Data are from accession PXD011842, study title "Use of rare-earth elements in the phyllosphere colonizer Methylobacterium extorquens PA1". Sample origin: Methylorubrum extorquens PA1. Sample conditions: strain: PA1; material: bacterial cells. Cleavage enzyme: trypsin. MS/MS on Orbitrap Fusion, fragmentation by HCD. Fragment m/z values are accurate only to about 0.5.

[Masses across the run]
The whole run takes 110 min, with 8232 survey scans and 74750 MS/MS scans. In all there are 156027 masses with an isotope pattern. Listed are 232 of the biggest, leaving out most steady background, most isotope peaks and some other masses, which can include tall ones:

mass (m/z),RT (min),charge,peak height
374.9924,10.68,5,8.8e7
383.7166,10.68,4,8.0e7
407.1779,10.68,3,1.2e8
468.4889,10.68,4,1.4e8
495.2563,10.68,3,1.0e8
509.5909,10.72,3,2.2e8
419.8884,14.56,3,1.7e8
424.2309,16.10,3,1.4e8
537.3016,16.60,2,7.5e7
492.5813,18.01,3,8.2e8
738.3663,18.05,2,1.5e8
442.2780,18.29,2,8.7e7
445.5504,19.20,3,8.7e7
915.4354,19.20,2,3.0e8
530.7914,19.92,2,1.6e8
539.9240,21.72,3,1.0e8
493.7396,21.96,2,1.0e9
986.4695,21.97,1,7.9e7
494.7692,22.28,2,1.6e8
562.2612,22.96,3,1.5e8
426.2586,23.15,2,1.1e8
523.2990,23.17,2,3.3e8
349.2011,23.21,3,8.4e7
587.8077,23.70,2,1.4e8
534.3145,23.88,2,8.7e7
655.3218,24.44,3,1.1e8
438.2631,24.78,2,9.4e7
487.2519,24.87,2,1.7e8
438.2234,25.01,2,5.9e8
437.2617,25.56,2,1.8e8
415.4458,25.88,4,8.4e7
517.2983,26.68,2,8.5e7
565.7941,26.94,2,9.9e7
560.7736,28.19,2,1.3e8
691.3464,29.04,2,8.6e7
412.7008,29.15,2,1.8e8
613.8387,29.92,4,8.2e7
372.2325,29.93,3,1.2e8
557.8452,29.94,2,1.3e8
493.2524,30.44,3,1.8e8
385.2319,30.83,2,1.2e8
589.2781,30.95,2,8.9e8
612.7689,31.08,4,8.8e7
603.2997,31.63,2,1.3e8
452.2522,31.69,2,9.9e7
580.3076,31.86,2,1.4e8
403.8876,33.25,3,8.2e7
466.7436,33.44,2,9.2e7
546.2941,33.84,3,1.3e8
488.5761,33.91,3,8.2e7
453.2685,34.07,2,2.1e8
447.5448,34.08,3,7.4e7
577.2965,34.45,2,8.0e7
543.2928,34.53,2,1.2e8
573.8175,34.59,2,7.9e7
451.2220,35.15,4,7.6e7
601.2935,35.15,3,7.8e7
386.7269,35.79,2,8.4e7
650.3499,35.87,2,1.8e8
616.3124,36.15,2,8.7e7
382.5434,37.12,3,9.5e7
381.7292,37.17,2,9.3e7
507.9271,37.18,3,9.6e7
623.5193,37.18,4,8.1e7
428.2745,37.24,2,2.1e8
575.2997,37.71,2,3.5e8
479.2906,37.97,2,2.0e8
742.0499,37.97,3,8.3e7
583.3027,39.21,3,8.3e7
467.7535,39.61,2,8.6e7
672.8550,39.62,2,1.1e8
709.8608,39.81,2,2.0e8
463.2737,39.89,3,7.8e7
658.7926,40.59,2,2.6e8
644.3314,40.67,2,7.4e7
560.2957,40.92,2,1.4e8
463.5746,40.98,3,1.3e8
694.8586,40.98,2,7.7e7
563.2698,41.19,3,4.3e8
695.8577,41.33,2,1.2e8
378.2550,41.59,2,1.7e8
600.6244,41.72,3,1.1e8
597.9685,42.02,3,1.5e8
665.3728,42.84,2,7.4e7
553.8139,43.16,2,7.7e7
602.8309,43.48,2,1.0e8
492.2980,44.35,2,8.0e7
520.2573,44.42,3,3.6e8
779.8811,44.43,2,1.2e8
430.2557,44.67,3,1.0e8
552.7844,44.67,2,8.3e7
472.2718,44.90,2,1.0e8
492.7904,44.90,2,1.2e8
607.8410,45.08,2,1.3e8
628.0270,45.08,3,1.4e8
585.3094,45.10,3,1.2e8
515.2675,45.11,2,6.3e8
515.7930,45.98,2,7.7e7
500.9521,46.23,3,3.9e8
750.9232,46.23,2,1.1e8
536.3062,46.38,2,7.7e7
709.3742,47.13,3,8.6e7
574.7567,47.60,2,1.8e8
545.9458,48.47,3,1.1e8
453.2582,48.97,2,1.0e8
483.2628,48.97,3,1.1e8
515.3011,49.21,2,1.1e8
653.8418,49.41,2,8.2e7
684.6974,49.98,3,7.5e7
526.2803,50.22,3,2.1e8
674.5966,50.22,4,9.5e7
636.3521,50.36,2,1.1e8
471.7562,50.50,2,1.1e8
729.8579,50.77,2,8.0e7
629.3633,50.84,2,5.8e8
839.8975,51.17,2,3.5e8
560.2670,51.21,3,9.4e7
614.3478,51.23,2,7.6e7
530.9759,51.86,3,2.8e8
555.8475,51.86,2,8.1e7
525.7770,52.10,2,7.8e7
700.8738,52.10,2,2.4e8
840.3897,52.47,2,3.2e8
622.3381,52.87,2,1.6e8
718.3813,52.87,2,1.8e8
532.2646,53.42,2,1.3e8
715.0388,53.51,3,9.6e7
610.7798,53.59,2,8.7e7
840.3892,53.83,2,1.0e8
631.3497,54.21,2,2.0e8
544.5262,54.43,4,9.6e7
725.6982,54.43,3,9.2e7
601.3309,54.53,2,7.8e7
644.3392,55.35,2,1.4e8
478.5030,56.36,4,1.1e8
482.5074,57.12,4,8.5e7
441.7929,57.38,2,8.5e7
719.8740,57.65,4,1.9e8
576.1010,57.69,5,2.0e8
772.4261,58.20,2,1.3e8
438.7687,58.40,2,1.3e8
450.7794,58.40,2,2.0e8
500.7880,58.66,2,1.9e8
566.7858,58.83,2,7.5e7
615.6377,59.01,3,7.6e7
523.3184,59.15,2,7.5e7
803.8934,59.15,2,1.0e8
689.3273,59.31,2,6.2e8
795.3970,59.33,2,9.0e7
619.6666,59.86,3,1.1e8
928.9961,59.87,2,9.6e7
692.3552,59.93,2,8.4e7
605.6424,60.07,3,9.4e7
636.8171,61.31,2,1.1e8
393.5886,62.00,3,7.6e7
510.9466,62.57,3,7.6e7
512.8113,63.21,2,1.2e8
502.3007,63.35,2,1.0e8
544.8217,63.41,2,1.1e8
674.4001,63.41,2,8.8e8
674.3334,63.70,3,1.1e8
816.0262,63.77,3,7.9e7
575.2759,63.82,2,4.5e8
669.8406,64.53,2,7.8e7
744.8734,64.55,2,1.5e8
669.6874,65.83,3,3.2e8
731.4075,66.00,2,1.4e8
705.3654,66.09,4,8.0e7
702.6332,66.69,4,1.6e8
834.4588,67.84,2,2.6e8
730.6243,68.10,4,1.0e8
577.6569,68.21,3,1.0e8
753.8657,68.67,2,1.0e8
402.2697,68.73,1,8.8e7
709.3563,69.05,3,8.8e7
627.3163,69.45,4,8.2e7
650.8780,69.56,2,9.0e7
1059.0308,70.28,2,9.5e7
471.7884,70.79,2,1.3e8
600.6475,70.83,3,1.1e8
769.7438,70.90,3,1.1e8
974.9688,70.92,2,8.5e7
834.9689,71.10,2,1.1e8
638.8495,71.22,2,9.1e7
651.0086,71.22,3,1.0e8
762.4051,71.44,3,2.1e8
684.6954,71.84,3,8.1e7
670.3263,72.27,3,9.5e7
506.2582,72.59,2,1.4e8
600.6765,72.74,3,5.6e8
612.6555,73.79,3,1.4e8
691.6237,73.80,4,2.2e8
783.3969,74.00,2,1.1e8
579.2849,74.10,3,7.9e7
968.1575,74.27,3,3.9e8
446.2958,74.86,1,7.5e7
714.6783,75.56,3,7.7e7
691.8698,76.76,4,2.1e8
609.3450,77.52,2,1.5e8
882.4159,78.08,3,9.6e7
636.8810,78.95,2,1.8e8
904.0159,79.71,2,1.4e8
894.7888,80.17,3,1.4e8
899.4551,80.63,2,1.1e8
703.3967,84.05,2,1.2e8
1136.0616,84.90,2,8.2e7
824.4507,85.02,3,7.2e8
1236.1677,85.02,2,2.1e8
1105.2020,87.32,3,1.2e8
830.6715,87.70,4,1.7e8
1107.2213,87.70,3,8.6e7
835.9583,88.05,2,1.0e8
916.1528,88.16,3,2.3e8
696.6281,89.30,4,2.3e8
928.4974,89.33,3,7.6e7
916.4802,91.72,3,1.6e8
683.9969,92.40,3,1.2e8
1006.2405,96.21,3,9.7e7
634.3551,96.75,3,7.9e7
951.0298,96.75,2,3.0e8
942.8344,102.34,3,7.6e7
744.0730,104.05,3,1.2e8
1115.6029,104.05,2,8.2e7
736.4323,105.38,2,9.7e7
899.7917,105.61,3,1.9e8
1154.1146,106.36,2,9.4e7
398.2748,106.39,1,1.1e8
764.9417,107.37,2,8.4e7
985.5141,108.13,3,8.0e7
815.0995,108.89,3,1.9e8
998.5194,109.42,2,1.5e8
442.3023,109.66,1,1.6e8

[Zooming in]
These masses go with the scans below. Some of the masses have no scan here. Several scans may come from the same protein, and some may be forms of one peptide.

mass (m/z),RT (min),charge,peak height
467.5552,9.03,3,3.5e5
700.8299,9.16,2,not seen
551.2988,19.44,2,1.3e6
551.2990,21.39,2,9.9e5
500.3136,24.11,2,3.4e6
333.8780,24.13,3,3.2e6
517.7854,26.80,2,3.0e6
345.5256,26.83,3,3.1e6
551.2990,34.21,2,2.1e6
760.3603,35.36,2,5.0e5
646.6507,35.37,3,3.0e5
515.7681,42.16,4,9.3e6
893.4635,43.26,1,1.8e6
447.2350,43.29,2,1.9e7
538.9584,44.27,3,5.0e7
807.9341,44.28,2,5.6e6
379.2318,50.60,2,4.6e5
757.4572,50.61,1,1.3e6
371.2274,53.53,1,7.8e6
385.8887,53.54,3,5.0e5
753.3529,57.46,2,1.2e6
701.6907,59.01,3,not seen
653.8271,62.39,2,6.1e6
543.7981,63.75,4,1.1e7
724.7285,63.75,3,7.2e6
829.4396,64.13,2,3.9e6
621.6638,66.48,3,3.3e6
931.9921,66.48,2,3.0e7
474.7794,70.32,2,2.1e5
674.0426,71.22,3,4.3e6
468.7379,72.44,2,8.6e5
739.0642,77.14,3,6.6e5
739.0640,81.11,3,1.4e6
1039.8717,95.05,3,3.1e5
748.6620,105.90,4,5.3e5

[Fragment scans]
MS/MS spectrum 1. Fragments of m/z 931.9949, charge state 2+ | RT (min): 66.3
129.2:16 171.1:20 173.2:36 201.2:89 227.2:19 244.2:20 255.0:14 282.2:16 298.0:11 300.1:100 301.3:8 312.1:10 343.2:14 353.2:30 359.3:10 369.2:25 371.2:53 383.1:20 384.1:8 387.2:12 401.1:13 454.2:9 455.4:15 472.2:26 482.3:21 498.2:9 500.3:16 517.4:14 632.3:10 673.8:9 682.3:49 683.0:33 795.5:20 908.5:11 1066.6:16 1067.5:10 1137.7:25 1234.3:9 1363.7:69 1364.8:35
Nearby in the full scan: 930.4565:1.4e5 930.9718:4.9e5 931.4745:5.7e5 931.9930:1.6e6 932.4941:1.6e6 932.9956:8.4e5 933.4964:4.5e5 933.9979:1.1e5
Hits:
* SIVAEPEAGTIYDGTIVK | 99%
Peaks accounted for: y3 +IVK = 359.3 | y5 +GT = 517.4 | y6 +D = 632.3 | y7 +Y = 795.5 | y8 +I = 908.5 | y10 +GT = 1066.6 | y11 +A = 1137.7 | y13 +PE = 1363.7 | y13 2+ = 682.3 | b2 +SI = 201.2 | b3 +V = 300.1 | b4 +A = 371.2 | b5 +E = 500.3 | b3-H2O = 282.2 | b4-H2O = 353.2 | b5-H2O = 482.3 | a2 = 173.2 | a4 = 343.2 | a5 = 472.2 | y10 isotope = 1067.5 | y13 isotope = 1364.8

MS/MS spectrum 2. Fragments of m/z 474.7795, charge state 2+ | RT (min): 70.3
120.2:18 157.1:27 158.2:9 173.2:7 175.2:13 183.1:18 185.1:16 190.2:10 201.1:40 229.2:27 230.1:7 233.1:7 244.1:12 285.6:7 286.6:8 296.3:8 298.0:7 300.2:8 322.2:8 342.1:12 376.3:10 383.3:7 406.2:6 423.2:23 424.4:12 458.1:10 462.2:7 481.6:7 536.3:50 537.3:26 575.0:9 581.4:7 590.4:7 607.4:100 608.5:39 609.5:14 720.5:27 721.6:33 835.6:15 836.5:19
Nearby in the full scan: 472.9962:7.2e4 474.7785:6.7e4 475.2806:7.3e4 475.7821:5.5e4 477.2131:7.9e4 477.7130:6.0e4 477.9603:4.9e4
Hits:
* LDIALTFR | 99%
Peaks accounted for: y1 +R = 175.2 | y2 +F = 322.2 | y3 +T = 423.2 | y4 +L = 536.3 | y5 +A = 607.4 | y6 +I = 720.5 | y7 +D = 835.6 | b2 +LD = 229.2 | b3 +I = 342.1 | y1-H2O = 157.1 | y3-NH3 = 406.2 | y5-NH3 = 590.4 | a2 = 201.1 | immonium F = 120.2 | y5 isotope = 608.5

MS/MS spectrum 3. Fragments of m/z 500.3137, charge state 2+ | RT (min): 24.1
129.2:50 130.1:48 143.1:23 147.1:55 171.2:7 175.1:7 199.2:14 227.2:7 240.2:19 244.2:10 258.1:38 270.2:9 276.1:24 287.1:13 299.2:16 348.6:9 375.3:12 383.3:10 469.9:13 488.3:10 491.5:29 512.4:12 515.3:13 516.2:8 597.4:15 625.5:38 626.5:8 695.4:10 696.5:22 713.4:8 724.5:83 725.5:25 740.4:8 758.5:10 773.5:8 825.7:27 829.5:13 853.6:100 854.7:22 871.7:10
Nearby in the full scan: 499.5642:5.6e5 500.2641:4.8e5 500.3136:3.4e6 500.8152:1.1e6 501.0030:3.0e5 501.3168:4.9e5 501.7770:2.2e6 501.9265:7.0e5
Hits:
* IIREIVEK | 99%
Peaks accounted for: y1 +K = 147.1 | y2 +E = 276.1 | y3 +V = 375.3 | y4 +I = 488.3 | y6 +RE = 773.5 | b2 +II = 227.2 | b3 +R = 383.3 | b4 +E = 512.4 | b5 +I = 625.5 | b6 +V = 724.5 | b7 +E = 853.6 | y1-H2O = 129.2 | a2 = 199.2 | a5 = 597.4 | a6 = 696.5 | p-H2O 2+ = 491.5 | b5 isotope = 626.5 | b6 isotope = 725.5 | b7 isotope = 854.7

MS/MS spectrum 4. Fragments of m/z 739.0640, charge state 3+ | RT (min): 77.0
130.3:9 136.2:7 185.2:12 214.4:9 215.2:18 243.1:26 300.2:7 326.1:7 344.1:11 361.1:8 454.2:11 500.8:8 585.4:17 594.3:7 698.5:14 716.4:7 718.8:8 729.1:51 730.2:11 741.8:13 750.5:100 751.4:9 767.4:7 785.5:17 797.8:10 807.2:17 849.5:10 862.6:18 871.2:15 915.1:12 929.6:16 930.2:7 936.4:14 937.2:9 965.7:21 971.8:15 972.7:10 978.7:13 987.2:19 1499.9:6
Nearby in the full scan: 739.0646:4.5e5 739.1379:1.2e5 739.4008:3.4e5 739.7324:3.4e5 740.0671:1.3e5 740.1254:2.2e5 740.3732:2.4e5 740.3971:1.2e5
Hits:
* IETMQIPTDK[+43.0058]IRDVIGTGGK | 25%
Peaks accounted for: y14 = 1499.9 | y14 2+ = 750.5 | y14 3+ = 500.8 | y15 2+ +I = 807.2 | y16 2+ +Q = 871.2 | y17 2+ +M = 936.4 | y18 2+ +T = 987.2 | b2 +IE = 243.1 | b3 +T = 344.1 | b6 +MQI = 716.4 | b3-H2O = 326.1 | b6-H2O = 698.5 | a2 = 215.2

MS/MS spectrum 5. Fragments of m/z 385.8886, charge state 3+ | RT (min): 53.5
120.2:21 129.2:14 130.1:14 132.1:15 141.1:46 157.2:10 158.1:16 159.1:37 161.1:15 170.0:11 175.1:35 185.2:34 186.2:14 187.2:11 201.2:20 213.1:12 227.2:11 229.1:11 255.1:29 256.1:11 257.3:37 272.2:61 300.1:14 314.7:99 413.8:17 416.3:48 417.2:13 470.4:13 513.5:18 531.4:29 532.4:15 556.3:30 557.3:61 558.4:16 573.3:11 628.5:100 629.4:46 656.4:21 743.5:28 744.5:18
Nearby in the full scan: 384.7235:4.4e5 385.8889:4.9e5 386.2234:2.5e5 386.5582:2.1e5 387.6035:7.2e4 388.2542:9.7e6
Hits:
* IWIDPDKLR | 90%
Peaks accounted for: y1 +R = 175.1 | y3 +KL = 416.3 | y4 +D = 531.4 | y5 +P = 628.5 | y5 2+ = 314.7 | y6 +D = 743.5 | b2 +IW = 300.1 | y1-H2O = 157.2 | y1-NH3 = 158.1 | a2 = 272.2 | immonium W = 159.1 | y3 isotope = 417.2 | y5 isotope = 629.4

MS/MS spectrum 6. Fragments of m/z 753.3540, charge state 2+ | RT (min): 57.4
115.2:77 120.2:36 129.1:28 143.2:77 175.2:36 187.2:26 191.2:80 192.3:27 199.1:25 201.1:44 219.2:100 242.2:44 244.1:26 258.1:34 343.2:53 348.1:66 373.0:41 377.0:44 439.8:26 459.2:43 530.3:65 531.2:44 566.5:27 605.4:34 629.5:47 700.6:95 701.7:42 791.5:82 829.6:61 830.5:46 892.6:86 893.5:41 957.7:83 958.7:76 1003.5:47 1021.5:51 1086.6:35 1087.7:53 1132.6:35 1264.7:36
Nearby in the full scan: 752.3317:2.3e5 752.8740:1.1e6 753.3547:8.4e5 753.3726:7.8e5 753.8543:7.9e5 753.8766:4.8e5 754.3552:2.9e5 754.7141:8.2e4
Hits:
* [+43.0058]-VVDQETGEDLTEK | 70%
Peaks accounted for: y3 +TEK = 377.0 | y5 +DL = 605.4 | y7 +GE = 791.5 | y8 +T = 892.6 | y9 +E = 1021.5 | y11 +DQ = 1264.7 | b1 +[+43.0058]-V = 143.2 | b2 +V = 242.2 | y1-H2O = 129.1 | y10-H2O 2+ = 566.5 | a1 = 115.2 | y8 isotope = 893.5

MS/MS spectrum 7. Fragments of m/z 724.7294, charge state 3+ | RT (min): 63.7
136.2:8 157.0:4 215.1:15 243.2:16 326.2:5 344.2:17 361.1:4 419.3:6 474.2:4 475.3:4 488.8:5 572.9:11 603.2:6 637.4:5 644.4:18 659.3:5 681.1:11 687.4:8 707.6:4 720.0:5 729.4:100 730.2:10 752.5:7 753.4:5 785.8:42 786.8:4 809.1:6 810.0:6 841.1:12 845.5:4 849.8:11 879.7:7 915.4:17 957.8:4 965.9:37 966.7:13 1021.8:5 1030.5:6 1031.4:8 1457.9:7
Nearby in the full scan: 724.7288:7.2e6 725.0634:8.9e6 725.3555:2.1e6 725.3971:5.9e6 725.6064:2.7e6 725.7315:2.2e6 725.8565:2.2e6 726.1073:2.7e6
Hits:
* IETMQIPTDKIRDVIGTGGK | 90%
Peaks accounted for: y5 = 419.3 | y14 2+ = 729.4 | y15 2+ +I = 785.8 | y16 2+ +Q = 849.8 | y17 2+ +M = 915.4 | y18 2+ +T = 965.9 | y18 3+ = 644.4 | y19 2+ +E = 1030.5 | b2 +IE = 243.2 | b3 +T = 344.2 | b5 +MQ = 603.2 | y14-H2O 2+ = 720.0 | b3-H2O = 326.2 | a2 = 215.1

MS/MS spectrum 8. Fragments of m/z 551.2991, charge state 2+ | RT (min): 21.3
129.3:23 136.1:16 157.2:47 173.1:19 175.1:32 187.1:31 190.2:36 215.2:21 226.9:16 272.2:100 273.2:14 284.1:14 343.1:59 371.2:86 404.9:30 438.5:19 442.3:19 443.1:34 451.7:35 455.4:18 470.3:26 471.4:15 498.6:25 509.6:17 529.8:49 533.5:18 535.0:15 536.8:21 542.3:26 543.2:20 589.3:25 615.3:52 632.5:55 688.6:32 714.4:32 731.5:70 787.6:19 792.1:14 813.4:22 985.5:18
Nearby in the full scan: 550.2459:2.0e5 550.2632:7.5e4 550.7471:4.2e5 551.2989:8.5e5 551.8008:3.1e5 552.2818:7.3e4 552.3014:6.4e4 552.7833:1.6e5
Hits:
* VGDVVKEGQK[+43.0058] | 25%
* VGDVVK[+43.0058]EGQK | 15%
Positional isomers that this scan does not fully resolve.
Peaks accounted for, assuming the first: y1 +K[+43.0058] = 190.2 | y5 = 632.5 | y6 +V = 731.5 | b2 +VG = 157.2 | b3 +D = 272.2 | b4 +V = 371.2 | b5 +V = 470.3 | y1-NH3 = 173.1 | y7-NH3 = 813.4 | y9-NH3 = 985.5 | a2 = 129.3 | a5 = 442.3 | p-H2O 2+ = 542.3

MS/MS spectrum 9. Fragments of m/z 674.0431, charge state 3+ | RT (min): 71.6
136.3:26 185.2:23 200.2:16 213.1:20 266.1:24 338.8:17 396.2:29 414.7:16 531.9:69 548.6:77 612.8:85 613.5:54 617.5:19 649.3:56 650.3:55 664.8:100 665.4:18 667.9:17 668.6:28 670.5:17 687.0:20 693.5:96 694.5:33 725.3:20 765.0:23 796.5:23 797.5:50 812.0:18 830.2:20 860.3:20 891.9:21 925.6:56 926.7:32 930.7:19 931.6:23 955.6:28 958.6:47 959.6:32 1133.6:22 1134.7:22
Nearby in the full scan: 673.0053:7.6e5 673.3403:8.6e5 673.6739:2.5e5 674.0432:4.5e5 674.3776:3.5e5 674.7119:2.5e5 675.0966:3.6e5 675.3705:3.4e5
Hits: not identified

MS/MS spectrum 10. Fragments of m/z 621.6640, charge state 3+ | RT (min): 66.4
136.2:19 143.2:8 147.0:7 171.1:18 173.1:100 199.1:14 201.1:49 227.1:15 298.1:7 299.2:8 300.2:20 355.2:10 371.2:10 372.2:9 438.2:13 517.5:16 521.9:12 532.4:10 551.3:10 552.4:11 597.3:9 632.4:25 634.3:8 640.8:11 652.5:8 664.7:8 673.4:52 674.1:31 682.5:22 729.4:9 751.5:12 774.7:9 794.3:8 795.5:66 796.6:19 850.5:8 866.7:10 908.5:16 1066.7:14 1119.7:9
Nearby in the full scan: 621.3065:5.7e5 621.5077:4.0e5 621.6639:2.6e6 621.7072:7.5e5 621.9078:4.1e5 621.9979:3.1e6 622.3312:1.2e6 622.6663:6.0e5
The same neutral mass as scan 1, at another charge and at about the same time. The peaks in common include that scan's b3, b4, y5, y6, y7, y8, y10 and y13 2+.
Hits:
* SIVAEPEAGTIYDGTIVK | 99%
Peaks accounted for: y1 +K = 147.0 | y5 = 517.5 | y6 +D = 632.4 | y7 +Y = 795.5 | y8 +I = 908.5 | y10 +GT = 1066.7 | y12 2+ +EA = 634.3 | y13 2+ +P = 682.5 | b2 +SI = 201.1 | b3 +V = 300.2 | b4 +A = 371.2 | b6 +EP = 597.3 | b6 2+ = 299.2 | b13 2+ = 674.1 | a2 = 173.1 | immonium Y = 136.2 | y7 isotope = 796.6

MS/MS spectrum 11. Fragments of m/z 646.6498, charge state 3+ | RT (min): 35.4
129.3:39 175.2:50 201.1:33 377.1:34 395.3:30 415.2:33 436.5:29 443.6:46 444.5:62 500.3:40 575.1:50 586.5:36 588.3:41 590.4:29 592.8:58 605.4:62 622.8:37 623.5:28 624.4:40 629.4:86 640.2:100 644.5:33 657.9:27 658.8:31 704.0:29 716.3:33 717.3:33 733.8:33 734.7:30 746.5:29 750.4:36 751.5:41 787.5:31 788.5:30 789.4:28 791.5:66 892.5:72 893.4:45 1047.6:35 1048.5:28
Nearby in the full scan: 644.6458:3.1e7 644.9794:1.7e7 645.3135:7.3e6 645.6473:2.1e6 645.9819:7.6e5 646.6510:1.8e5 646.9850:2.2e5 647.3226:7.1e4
Hits:
* LSM[+15.9949]KVVDQETGEDLTEK | 99%
Peaks accounted for: y3 +TEK = 377.1 | y5 +DL = 605.4 | y7 +GE = 791.5 | y8 +T = 892.5 | b2 +LS = 201.1 | b7 2+ = 395.3 | y10 2+ or b5 = 575.1 | y8 isotope = 893.4

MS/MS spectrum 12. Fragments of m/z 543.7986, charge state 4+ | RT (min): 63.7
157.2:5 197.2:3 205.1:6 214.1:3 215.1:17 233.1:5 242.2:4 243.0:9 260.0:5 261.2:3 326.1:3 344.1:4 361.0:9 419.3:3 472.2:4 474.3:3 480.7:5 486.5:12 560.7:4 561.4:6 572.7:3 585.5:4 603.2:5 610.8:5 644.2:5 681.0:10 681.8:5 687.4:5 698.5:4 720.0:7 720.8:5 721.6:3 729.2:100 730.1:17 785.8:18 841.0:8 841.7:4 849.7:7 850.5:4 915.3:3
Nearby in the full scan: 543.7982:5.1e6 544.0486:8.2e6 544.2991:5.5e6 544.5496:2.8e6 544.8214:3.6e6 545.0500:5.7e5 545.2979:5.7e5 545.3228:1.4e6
The same neutral mass as scan 7, in a different charge state and at about the same time. Shared peaks include scan 7's b2, b5, y5, y14 2+ and y15 2+.
Hits:
* IETMQIPTDKIRDVIGTGGK | 90%
Peaks accounted for: y5 = 419.3 | y14 2+ = 729.2 | y14 3+ = 486.5 | y15 2+ +I = 785.8 | b2 +IE = 243.0 | b5 +TMQ = 603.2 | b3-H2O = 326.1 | a2 = 215.1

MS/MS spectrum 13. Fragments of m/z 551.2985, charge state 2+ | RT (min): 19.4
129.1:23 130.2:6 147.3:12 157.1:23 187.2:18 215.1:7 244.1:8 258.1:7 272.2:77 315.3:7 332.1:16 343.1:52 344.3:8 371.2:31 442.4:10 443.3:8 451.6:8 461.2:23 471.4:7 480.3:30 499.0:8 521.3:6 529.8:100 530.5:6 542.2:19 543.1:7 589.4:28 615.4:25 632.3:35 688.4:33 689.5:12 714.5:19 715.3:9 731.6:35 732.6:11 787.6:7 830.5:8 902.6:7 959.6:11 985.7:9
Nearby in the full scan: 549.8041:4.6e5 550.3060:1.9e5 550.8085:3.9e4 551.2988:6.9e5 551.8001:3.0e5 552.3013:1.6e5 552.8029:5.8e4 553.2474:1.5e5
Hits: no peptide assigned

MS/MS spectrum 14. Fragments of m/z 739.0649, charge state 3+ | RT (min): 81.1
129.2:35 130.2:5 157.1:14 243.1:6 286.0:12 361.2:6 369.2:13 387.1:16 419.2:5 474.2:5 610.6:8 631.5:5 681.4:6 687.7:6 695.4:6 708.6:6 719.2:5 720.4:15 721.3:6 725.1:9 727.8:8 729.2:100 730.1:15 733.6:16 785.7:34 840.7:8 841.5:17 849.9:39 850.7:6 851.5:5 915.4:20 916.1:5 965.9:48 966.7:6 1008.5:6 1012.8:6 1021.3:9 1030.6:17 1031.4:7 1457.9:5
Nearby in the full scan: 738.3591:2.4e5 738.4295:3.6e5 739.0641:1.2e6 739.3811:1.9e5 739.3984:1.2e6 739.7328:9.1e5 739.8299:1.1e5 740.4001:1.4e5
Hits:
* [+43.0058]-IETMQIPTDKIRDVIGTGGK | 40%
Peaks accounted for: y5 = 419.2 | y7 +VI = 631.5 | y14 2+ = 729.2 | y15 2+ +I = 785.7 | y16 2+ +Q = 849.9 | y17 2+ +M = 915.4 | y17 3+ = 610.6 | y18 2+ +T = 965.9 | b1 +[+43.0058]-I = 157.1 | b2 +E = 286.0 | b3 +T = 387.1 | y3-H2O = 243.1 | b3-H2O = 369.2 | a1 or y1-H2O = 129.2 | y19-H2O 2+ or y19-NH3 2+ = 1021.3

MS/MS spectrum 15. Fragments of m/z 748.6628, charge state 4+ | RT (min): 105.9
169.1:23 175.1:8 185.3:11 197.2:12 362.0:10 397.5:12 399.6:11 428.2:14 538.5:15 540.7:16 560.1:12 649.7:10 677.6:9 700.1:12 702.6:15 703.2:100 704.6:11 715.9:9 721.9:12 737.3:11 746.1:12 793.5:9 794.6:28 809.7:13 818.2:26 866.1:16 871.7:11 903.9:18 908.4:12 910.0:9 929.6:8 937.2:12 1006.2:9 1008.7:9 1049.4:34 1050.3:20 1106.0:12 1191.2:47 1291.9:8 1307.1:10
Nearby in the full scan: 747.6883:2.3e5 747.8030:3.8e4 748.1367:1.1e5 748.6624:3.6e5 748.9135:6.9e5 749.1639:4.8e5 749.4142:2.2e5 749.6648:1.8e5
Hits:
* IAPVC[+57.0215]AGLISGFGAHSYVLGLDALAHLLR | 90%
Peaks accounted for: y1 +R = 175.1 | y4 +HLL = 538.5 | y6 2+ +LA = 362.0 | y7 +A = 793.5 | y7 2+ = 397.5 | y8 +D = 908.4 | y15 3+ = 560.1 | y17 2+ +GA = 903.9 | y20 2+ +SGF = 1049.4 | y21 2+ +I = 1106.0 | b2 +IA = 185.3 | y16-H2O 2+ = 866.1

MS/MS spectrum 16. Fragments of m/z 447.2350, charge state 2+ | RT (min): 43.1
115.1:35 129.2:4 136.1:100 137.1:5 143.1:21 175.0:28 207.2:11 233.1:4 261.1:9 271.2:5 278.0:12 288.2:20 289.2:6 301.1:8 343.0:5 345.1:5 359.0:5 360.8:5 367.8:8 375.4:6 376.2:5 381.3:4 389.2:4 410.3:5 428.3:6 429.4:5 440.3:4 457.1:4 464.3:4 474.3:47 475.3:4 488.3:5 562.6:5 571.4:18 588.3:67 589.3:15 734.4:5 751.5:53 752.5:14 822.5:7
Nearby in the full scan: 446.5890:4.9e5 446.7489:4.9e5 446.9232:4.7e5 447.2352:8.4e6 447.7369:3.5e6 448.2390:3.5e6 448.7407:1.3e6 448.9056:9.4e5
Hits:
* AAYNWIR | 99%
Peaks accounted for: y1 +R = 175.0 | y3 +WI = 474.3 | y4 +N = 588.3 | y5 +Y = 751.5 | y6 +A = 822.5 | b2 +AA = 143.1 | y2-NH3 = 271.2 | y4-NH3 = 571.4 | y5-NH3 = 734.4 | a2 = 115.1 | y2 or b3-H2O = 288.2 | immonium Y = 136.1 | y3 isotope = 475.3 | y4 isotope = 589.3 | y5 isotope = 752.5

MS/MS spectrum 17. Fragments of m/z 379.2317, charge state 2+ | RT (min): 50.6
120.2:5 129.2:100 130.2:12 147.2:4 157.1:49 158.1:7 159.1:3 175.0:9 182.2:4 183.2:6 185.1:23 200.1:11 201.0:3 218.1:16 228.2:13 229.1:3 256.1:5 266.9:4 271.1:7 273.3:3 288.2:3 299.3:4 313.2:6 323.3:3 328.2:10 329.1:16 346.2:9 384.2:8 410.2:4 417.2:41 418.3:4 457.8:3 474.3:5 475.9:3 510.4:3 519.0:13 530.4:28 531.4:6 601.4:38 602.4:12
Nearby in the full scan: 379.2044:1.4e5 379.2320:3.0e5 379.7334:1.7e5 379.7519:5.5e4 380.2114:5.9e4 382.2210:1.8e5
Hits:
* [+43.0058]-IALAQAK | 85%
Peaks accounted for: y1 +K = 147.2 | y2 +A = 218.1 | y3 +Q = 346.2 | y4 +A = 417.2 | y5 +L = 530.4 | y6 +A = 601.4 | b1 +[+43.0058]-I = 157.1 | b2 +A = 228.2 | y3-H2O = 328.2 | y3-NH3 = 329.1 | b3-H2O = 323.3 | a1 = 129.2 | a3 = 313.2 | a2 or y2-H2O = 200.1 | y4 isotope = 418.3 | y5 isotope = 531.4 | y6 isotope = 602.4

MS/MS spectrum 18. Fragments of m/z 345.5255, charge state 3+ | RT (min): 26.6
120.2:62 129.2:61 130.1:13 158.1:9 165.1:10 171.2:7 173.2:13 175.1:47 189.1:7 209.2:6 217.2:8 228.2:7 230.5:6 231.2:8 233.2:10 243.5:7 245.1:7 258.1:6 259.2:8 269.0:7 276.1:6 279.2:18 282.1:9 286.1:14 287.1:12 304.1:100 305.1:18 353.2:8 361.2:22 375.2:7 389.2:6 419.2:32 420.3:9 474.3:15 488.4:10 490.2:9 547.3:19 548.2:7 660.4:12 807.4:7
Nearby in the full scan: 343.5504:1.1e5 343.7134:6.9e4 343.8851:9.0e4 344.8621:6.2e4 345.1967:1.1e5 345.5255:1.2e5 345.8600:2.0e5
Hits:
* VKFLGADER | 99%
Peaks accounted for: y1 +R = 175.1 | y2 +E = 304.1 | y3 +D = 419.2 | y4 +A = 490.2 | y5 +G = 547.3 | y6 +L = 660.4 | y7 +F = 807.4 | b2 +VK = 228.2 | b3 +F = 375.2 | b4 +L = 488.4 | y1-NH3 = 158.1 | y2-H2O = 286.1 | immonium F = 120.2 | y3 isotope = 420.3 | y5 isotope = 548.2

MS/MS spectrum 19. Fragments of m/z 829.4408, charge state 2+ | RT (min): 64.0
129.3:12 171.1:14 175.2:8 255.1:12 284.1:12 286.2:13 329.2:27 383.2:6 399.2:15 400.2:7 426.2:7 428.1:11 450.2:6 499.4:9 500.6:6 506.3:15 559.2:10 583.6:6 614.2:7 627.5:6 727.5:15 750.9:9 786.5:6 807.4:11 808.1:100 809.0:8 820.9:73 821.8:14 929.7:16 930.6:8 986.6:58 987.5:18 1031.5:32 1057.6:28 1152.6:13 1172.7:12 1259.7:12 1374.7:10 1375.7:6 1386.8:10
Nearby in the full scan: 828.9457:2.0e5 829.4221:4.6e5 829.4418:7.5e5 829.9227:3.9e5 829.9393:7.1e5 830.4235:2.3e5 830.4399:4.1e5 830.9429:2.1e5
Hits:
* [+43.0058]-ALTAARPELGEYAPR | 30%
Peaks accounted for: y1 +R = 175.2 | y4 +YAP = 506.3 | y9 = 1031.5 | b3 +[+43.0058]-ALT = 329.2 | b6 +AAR = 627.5 | b11 = 1152.6 | b13 +YA = 1386.8 | y2-NH3 = 255.1 | b4-NH3 = 383.2

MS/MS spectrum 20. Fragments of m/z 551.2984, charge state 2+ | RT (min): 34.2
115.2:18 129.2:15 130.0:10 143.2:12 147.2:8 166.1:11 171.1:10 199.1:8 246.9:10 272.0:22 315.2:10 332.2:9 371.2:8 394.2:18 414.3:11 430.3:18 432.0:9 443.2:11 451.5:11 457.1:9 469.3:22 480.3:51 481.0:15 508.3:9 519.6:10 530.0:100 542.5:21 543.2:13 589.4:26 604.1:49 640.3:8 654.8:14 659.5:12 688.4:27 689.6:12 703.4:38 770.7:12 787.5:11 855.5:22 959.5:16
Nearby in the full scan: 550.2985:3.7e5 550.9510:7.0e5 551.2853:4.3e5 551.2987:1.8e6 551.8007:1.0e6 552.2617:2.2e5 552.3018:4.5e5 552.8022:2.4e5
Hits:
* [+43.0058]-VGDVVKEGQK | 80%
Peaks accounted for: y1 +K = 147.2 | y3 +GQ = 332.2 | y5 +KE = 589.4 | y6 +V = 688.4 | y7 +V = 787.5 | y7 2+ = 394.2 | y9 +GD = 959.5 | y9 2+ = 480.3 | b1 +[+43.0058]-V = 143.2 | b3 +GD = 315.2 | b4 +V = 414.3 | y4-H2O = 443.2 | a1 = 115.2 | p-H2O 2+ = 542.5 | y6 isotope = 689.6

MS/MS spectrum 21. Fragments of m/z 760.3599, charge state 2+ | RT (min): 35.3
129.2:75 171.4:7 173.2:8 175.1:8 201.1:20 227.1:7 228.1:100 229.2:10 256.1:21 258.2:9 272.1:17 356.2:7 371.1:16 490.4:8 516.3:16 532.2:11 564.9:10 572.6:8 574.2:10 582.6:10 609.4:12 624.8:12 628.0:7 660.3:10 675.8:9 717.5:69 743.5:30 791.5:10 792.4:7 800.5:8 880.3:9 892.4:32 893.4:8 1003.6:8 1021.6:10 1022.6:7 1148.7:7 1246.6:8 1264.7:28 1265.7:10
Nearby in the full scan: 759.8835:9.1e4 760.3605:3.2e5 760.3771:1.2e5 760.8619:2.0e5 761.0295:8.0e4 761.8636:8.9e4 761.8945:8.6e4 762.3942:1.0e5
Hits:
* [+57.0215]-VVDQETGEDLTEK | 70%
Peaks accounted for: y4 = 490.4 | y7 +GED = 791.5 | y8 +T = 892.4 | y9 +E = 1021.6 | y11 +DQ = 1264.7 | b2 +[+57.0215]-VV = 256.1 | b3 +D = 371.1 | y2-H2O = 258.2 | y9-H2O = 1003.6 | y11-H2O = 1246.6 | a1 = 129.2 | a2 = 228.1 | y8 isotope = 893.4 | y9 isotope = 1022.6 | y11 isotope = 1265.7

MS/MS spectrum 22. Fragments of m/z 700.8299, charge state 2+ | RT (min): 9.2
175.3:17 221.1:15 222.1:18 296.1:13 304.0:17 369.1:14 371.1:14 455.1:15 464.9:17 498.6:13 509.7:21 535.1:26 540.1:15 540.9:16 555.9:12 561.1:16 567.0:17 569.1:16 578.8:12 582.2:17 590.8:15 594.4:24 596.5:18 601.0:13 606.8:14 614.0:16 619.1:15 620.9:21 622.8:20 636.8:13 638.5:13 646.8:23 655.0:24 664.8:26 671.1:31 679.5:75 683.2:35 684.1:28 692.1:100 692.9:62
Hits: unknown

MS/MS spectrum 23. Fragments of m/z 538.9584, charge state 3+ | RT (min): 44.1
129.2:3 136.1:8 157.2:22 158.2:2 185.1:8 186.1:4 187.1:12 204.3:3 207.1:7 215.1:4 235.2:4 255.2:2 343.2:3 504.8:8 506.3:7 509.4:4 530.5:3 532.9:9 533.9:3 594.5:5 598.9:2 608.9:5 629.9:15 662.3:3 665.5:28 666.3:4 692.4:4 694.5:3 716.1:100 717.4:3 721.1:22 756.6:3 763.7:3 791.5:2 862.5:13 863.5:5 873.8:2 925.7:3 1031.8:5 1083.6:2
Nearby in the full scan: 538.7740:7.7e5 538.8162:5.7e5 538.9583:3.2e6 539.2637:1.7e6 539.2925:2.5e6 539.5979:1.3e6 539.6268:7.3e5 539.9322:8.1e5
Hits:
* ALTAARPELGEYAPR | 99%
Peaks accounted for: y3 +APR = 343.2 | y4 +Y = 506.3 | y6 +GE = 692.4 | y10 2+ = 594.5 | y11 2+ +A = 629.9 | y12 2+ +A = 665.5 | y13 2+ +T = 716.1 | b2 +AL = 185.1 | b14 2+ = 721.1 | y2-NH3 = 255.2 | a2 or y1-H2O = 157.2 | p-H2O 3+ = 532.9 | immonium Y = 136.1

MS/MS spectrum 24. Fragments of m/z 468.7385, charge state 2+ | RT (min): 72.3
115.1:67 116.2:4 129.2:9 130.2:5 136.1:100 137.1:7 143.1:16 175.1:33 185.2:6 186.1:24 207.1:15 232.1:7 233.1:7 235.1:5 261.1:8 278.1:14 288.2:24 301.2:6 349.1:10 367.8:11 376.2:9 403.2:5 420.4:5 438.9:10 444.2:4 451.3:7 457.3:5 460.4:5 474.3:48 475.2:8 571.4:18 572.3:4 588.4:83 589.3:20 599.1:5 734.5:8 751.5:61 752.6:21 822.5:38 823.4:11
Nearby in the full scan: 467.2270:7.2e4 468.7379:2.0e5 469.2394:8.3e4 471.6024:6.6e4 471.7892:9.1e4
Compared with scan 16, this peptide measures about 43.01 Da heavier. The peaks in common include that scan's y1, y3, y4, y5 and y6. Shifted by that mass: that scan's b2 to 186.1.
Hits:
* [+43.0058]-AAYNWIR | 90%
Peaks accounted for: y1 +R = 175.1 | y2 +I = 288.2 | y3 +W = 474.3 | y4 +N = 588.4 | y5 +Y = 751.5 | y5 2+ = 376.2 | y6 +A = 822.5 | b1 +[+43.0058]-A = 115.1 | b2 +A = 186.1 | b3 +Y = 349.1 | y3-NH3 = 457.3 | y4-NH3 = 571.4 | y5-NH3 or a6 = 734.5 | immonium Y = 136.1 | y3 isotope = 475.2 | y4-NH3 isotope = 572.3 | y4 isotope = 589.3 | y5 isotope = 752.6 | y6 isotope = 823.4

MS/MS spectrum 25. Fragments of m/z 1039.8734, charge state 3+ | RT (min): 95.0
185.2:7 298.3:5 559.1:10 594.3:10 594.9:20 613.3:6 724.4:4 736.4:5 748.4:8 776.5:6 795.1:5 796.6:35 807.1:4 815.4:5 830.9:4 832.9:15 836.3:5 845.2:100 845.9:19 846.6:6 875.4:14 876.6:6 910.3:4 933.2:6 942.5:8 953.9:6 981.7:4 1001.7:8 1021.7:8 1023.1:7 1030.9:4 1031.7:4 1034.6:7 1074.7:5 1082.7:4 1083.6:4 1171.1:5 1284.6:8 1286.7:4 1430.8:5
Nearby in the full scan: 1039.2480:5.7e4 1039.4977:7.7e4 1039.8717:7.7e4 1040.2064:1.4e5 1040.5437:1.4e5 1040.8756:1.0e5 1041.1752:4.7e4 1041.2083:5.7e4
Hits:
* ALGGYKDAVIQALEPPPIDNLGNASGFSFR | 90%
Peaks accounted for: y5 = 613.3 | y9 = 942.5 | y12 +DNL = 1284.6 | y15 2+ +PPI = 796.6 | y16 2+ +P = 845.2 | y19 2+ +ALE = 1001.7 | b2 +AL = 185.2 | b8 = 776.5 | b9 +V = 875.4 | b11 2+ +IQ = 559.1 | b12 2+ +A = 594.3 | b20-H2O 2+ = 1023.1 | b9 isotope = 876.6

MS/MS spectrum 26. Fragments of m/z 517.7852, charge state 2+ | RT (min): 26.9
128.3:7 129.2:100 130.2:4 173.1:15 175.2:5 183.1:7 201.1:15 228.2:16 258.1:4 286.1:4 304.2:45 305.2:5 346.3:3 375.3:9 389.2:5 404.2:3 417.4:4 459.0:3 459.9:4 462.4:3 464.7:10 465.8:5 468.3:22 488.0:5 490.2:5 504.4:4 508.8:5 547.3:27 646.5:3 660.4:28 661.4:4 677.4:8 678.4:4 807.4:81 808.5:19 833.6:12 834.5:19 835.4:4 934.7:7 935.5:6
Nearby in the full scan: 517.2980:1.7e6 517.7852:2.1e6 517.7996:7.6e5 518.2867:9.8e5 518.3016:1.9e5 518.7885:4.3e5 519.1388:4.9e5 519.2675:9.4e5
Same neutral mass as scan 18, at another charge and at about the same time. Recurring here: that scan's b2, b3, y1, y2, y4, y5, y6 and y7.
Hits:
* VKFLGADER | 99%
Peaks accounted for: y1 +R = 175.2 | y2 +E = 304.2 | y4 +AD = 490.2 | y5 +G = 547.3 | y6 +L = 660.4 | y7 +F = 807.4 | y7 2+ = 404.2 | y8 2+ +K = 468.3 | b2 +VK = 228.2 | b3 +F = 375.3 | y2-H2O = 286.1 | p-H2O 2+ = 508.8 | y6 isotope = 661.4 | y7 isotope = 808.5

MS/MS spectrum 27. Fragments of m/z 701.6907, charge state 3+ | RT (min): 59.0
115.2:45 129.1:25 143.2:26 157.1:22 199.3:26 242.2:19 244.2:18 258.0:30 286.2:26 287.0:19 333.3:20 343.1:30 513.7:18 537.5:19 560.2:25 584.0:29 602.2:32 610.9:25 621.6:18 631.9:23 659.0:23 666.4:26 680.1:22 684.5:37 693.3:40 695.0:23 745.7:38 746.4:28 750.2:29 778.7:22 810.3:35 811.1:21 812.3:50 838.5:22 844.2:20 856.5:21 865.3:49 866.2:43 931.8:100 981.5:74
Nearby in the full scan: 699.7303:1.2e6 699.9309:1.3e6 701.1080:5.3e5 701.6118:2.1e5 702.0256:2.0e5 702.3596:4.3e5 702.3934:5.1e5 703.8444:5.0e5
Hits:
* [+43.0058]-VVDQETGEDLTEKLKAER | 35%
Peaks accounted for: y10 2+ = 602.2 | y11 2+ +E = 666.4 | y12 2+ +G = 695.0 | y13 2+ +T = 745.7 | y14 2+ +E = 810.3 | y16 2+ +DQ = 931.8 | y16 3+ = 621.6 | y17 2+ +V = 981.5 | b1 +[+43.0058]-V = 143.2 | b2 +V = 242.2 | b12 2+ = 680.1 | b15 2+ +KLK = 865.3 | y1-H2O = 157.1 | y2-H2O = 286.2 | a1 = 115.2

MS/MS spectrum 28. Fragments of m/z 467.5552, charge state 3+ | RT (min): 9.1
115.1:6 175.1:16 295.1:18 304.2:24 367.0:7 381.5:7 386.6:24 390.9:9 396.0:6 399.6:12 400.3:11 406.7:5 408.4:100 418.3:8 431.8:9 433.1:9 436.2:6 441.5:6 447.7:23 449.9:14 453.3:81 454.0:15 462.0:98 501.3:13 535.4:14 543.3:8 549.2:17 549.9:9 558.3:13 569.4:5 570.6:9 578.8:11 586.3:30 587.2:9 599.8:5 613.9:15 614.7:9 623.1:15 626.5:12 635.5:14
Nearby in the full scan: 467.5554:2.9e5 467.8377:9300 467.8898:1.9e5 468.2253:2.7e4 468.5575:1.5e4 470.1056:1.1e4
Hits:
* [+43.0058]-AERGEPEREER | 80%
Peaks accounted for: y1 +R = 175.1 | y2 +E = 304.2 | y3 +E = 433.1 | y4 2+ +R = 295.1 | y6 2+ +PE = 408.4 | y8 2+ +GE = 501.3 | b1 +[+43.0058]-A = 115.1 | b3 +ER = 400.3 | b5 +GE = 586.3 | b7 2+ +PE = 406.7 | b9 2+ +RE = 549.2 | b10 2+ +E = 613.9 | p-H2O 3+ = 462.0 | b5 isotope = 587.2

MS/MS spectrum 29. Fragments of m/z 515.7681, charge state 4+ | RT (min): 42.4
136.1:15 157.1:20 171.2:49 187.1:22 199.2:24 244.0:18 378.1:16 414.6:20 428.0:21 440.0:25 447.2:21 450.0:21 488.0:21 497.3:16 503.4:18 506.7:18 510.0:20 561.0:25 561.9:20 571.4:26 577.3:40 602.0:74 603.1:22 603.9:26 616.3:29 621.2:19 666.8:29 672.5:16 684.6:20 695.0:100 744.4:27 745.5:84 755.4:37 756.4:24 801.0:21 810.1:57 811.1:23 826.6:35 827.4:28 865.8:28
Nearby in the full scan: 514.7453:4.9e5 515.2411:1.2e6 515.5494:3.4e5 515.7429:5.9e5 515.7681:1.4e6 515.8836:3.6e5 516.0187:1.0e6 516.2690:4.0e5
Hits:
* VVDQETGEDLTEKLKAER | 99%
Peaks accounted for: y4 = 503.4 | y5 +L = 616.3 | y6 +K = 744.4 | y10 2+ = 602.0 | y11 2+ +E = 666.8 | y12 2+ +G = 695.0 | y13 2+ +T = 745.5 | y14 2+ +E = 810.1 | b2 +VV = 199.2 | b5 +DQE = 571.4 | b6 +T = 672.5 | y1-H2O = 157.1 | a2 = 171.2

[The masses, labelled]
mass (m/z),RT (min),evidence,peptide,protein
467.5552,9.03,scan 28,[+43.0058]-AERGEPEREER (uncertain),"pnp, if the peptide is right"
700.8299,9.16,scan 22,unknown,-
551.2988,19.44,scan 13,unknown,-
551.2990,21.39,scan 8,VGDVVKEGQK[+43.0058] (only a guess),"pnp, if the peptide is right"
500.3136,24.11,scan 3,IIREIVEK,pnp
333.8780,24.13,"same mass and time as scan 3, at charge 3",IIREIVEK,pnp
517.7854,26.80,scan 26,VKFLGADER,pnp
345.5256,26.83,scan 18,VKFLGADER,pnp
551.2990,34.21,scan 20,[+43.0058]-VGDVVKEGQK (uncertain),"pnp, if the peptide is right"
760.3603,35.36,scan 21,[+57.0215]-VVDQETGEDLTEK (uncertain),"pnp, if the peptide is right"
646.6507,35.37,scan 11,LSM[+15.9949]KVVDQETGEDLTEK,pnp
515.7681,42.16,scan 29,VVDQETGEDLTEKLKAER,pnp
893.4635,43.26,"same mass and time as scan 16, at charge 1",AAYNWIR,pnp
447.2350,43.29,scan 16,AAYNWIR,pnp
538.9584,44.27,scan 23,ALTAARPELGEYAPR,pnp
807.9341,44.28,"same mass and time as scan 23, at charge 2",ALTAARPELGEYAPR,pnp
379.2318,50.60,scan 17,[+43.0058]-IALAQAK,pnp
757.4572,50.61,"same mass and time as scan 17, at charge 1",[+43.0058]-IALAQAK,pnp
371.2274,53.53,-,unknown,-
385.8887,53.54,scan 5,IWIDPDKLR,Efflux pump membrane transporter (A0AAX3WC17)
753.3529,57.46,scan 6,[+43.0058]-VVDQETGEDLTEK (uncertain),"pnp, if the peptide is right"
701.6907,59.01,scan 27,[+43.0058]-VVDQETGEDLTEKLKAER (only a guess),"pnp, if the peptide is right"
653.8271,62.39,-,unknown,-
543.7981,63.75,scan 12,IETMQIPTDKIRDVIGTGGK,pnp
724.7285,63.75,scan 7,IETMQIPTDKIRDVIGTGGK,pnp
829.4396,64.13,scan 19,[+43.0058]-ALTAARPELGEYAPR (only a guess),"pnp, if the peptide is right"
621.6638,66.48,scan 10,SIVAEPEAGTIYDGTIVK,pnp
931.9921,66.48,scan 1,SIVAEPEAGTIYDGTIVK,pnp
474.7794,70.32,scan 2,LDIALTFR,aroQ
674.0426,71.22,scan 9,unknown,-
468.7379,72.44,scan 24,[+43.0058]-AAYNWIR,pnp
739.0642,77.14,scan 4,IETMQIPTDK[+43.0058]IRDVIGTGGK (only a guess),"pnp, if the peptide is right"
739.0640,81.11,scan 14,[+43.0058]-IETMQIPTDKIRDVIGTGGK (only a guess),"pnp, if the peptide is right"
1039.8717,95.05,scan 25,ALGGYKDAVIQALEPPPIDNLGNASGFSFR,Efflux pump membrane transporter (A0AAX3WC17)
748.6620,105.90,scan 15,IAPVC[+57.0215]AGLISGFGAHSYVLGLDALAHLLR,aroQ

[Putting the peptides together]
- Scans 1, 3, 7, 10, 11, 12, 16, 17, 18, 23, 24, 26 and 29: 9 peptides of Polyribonucleotide nucleotidyltransferase (pnp, A9W8P8, Methylorubrum extorquens). These scans cover residues 522-528, 541-583, 608-632, 675-683 and 688-709 of its 745 residues. Scans 4, 6, 8, 14, 19, 20, 21, 27 and 28 may belong here too.
- Scans 2 and 15: 2 peptides of 3-dehydroquinate dehydratase (aroQ, A0A1S1P2F7, Methylorubrum extorquens). These scans cover residues 42-49 and 116-144 of its 151 residues.
- Scans 5 and 25: 2 peptides of Efflux pump membrane transporter (KEC54_18315, A0AAX3WC17, Methylorubrum extorquens). These scans cover residues 186-194 and 650-679 of its 1054 residues.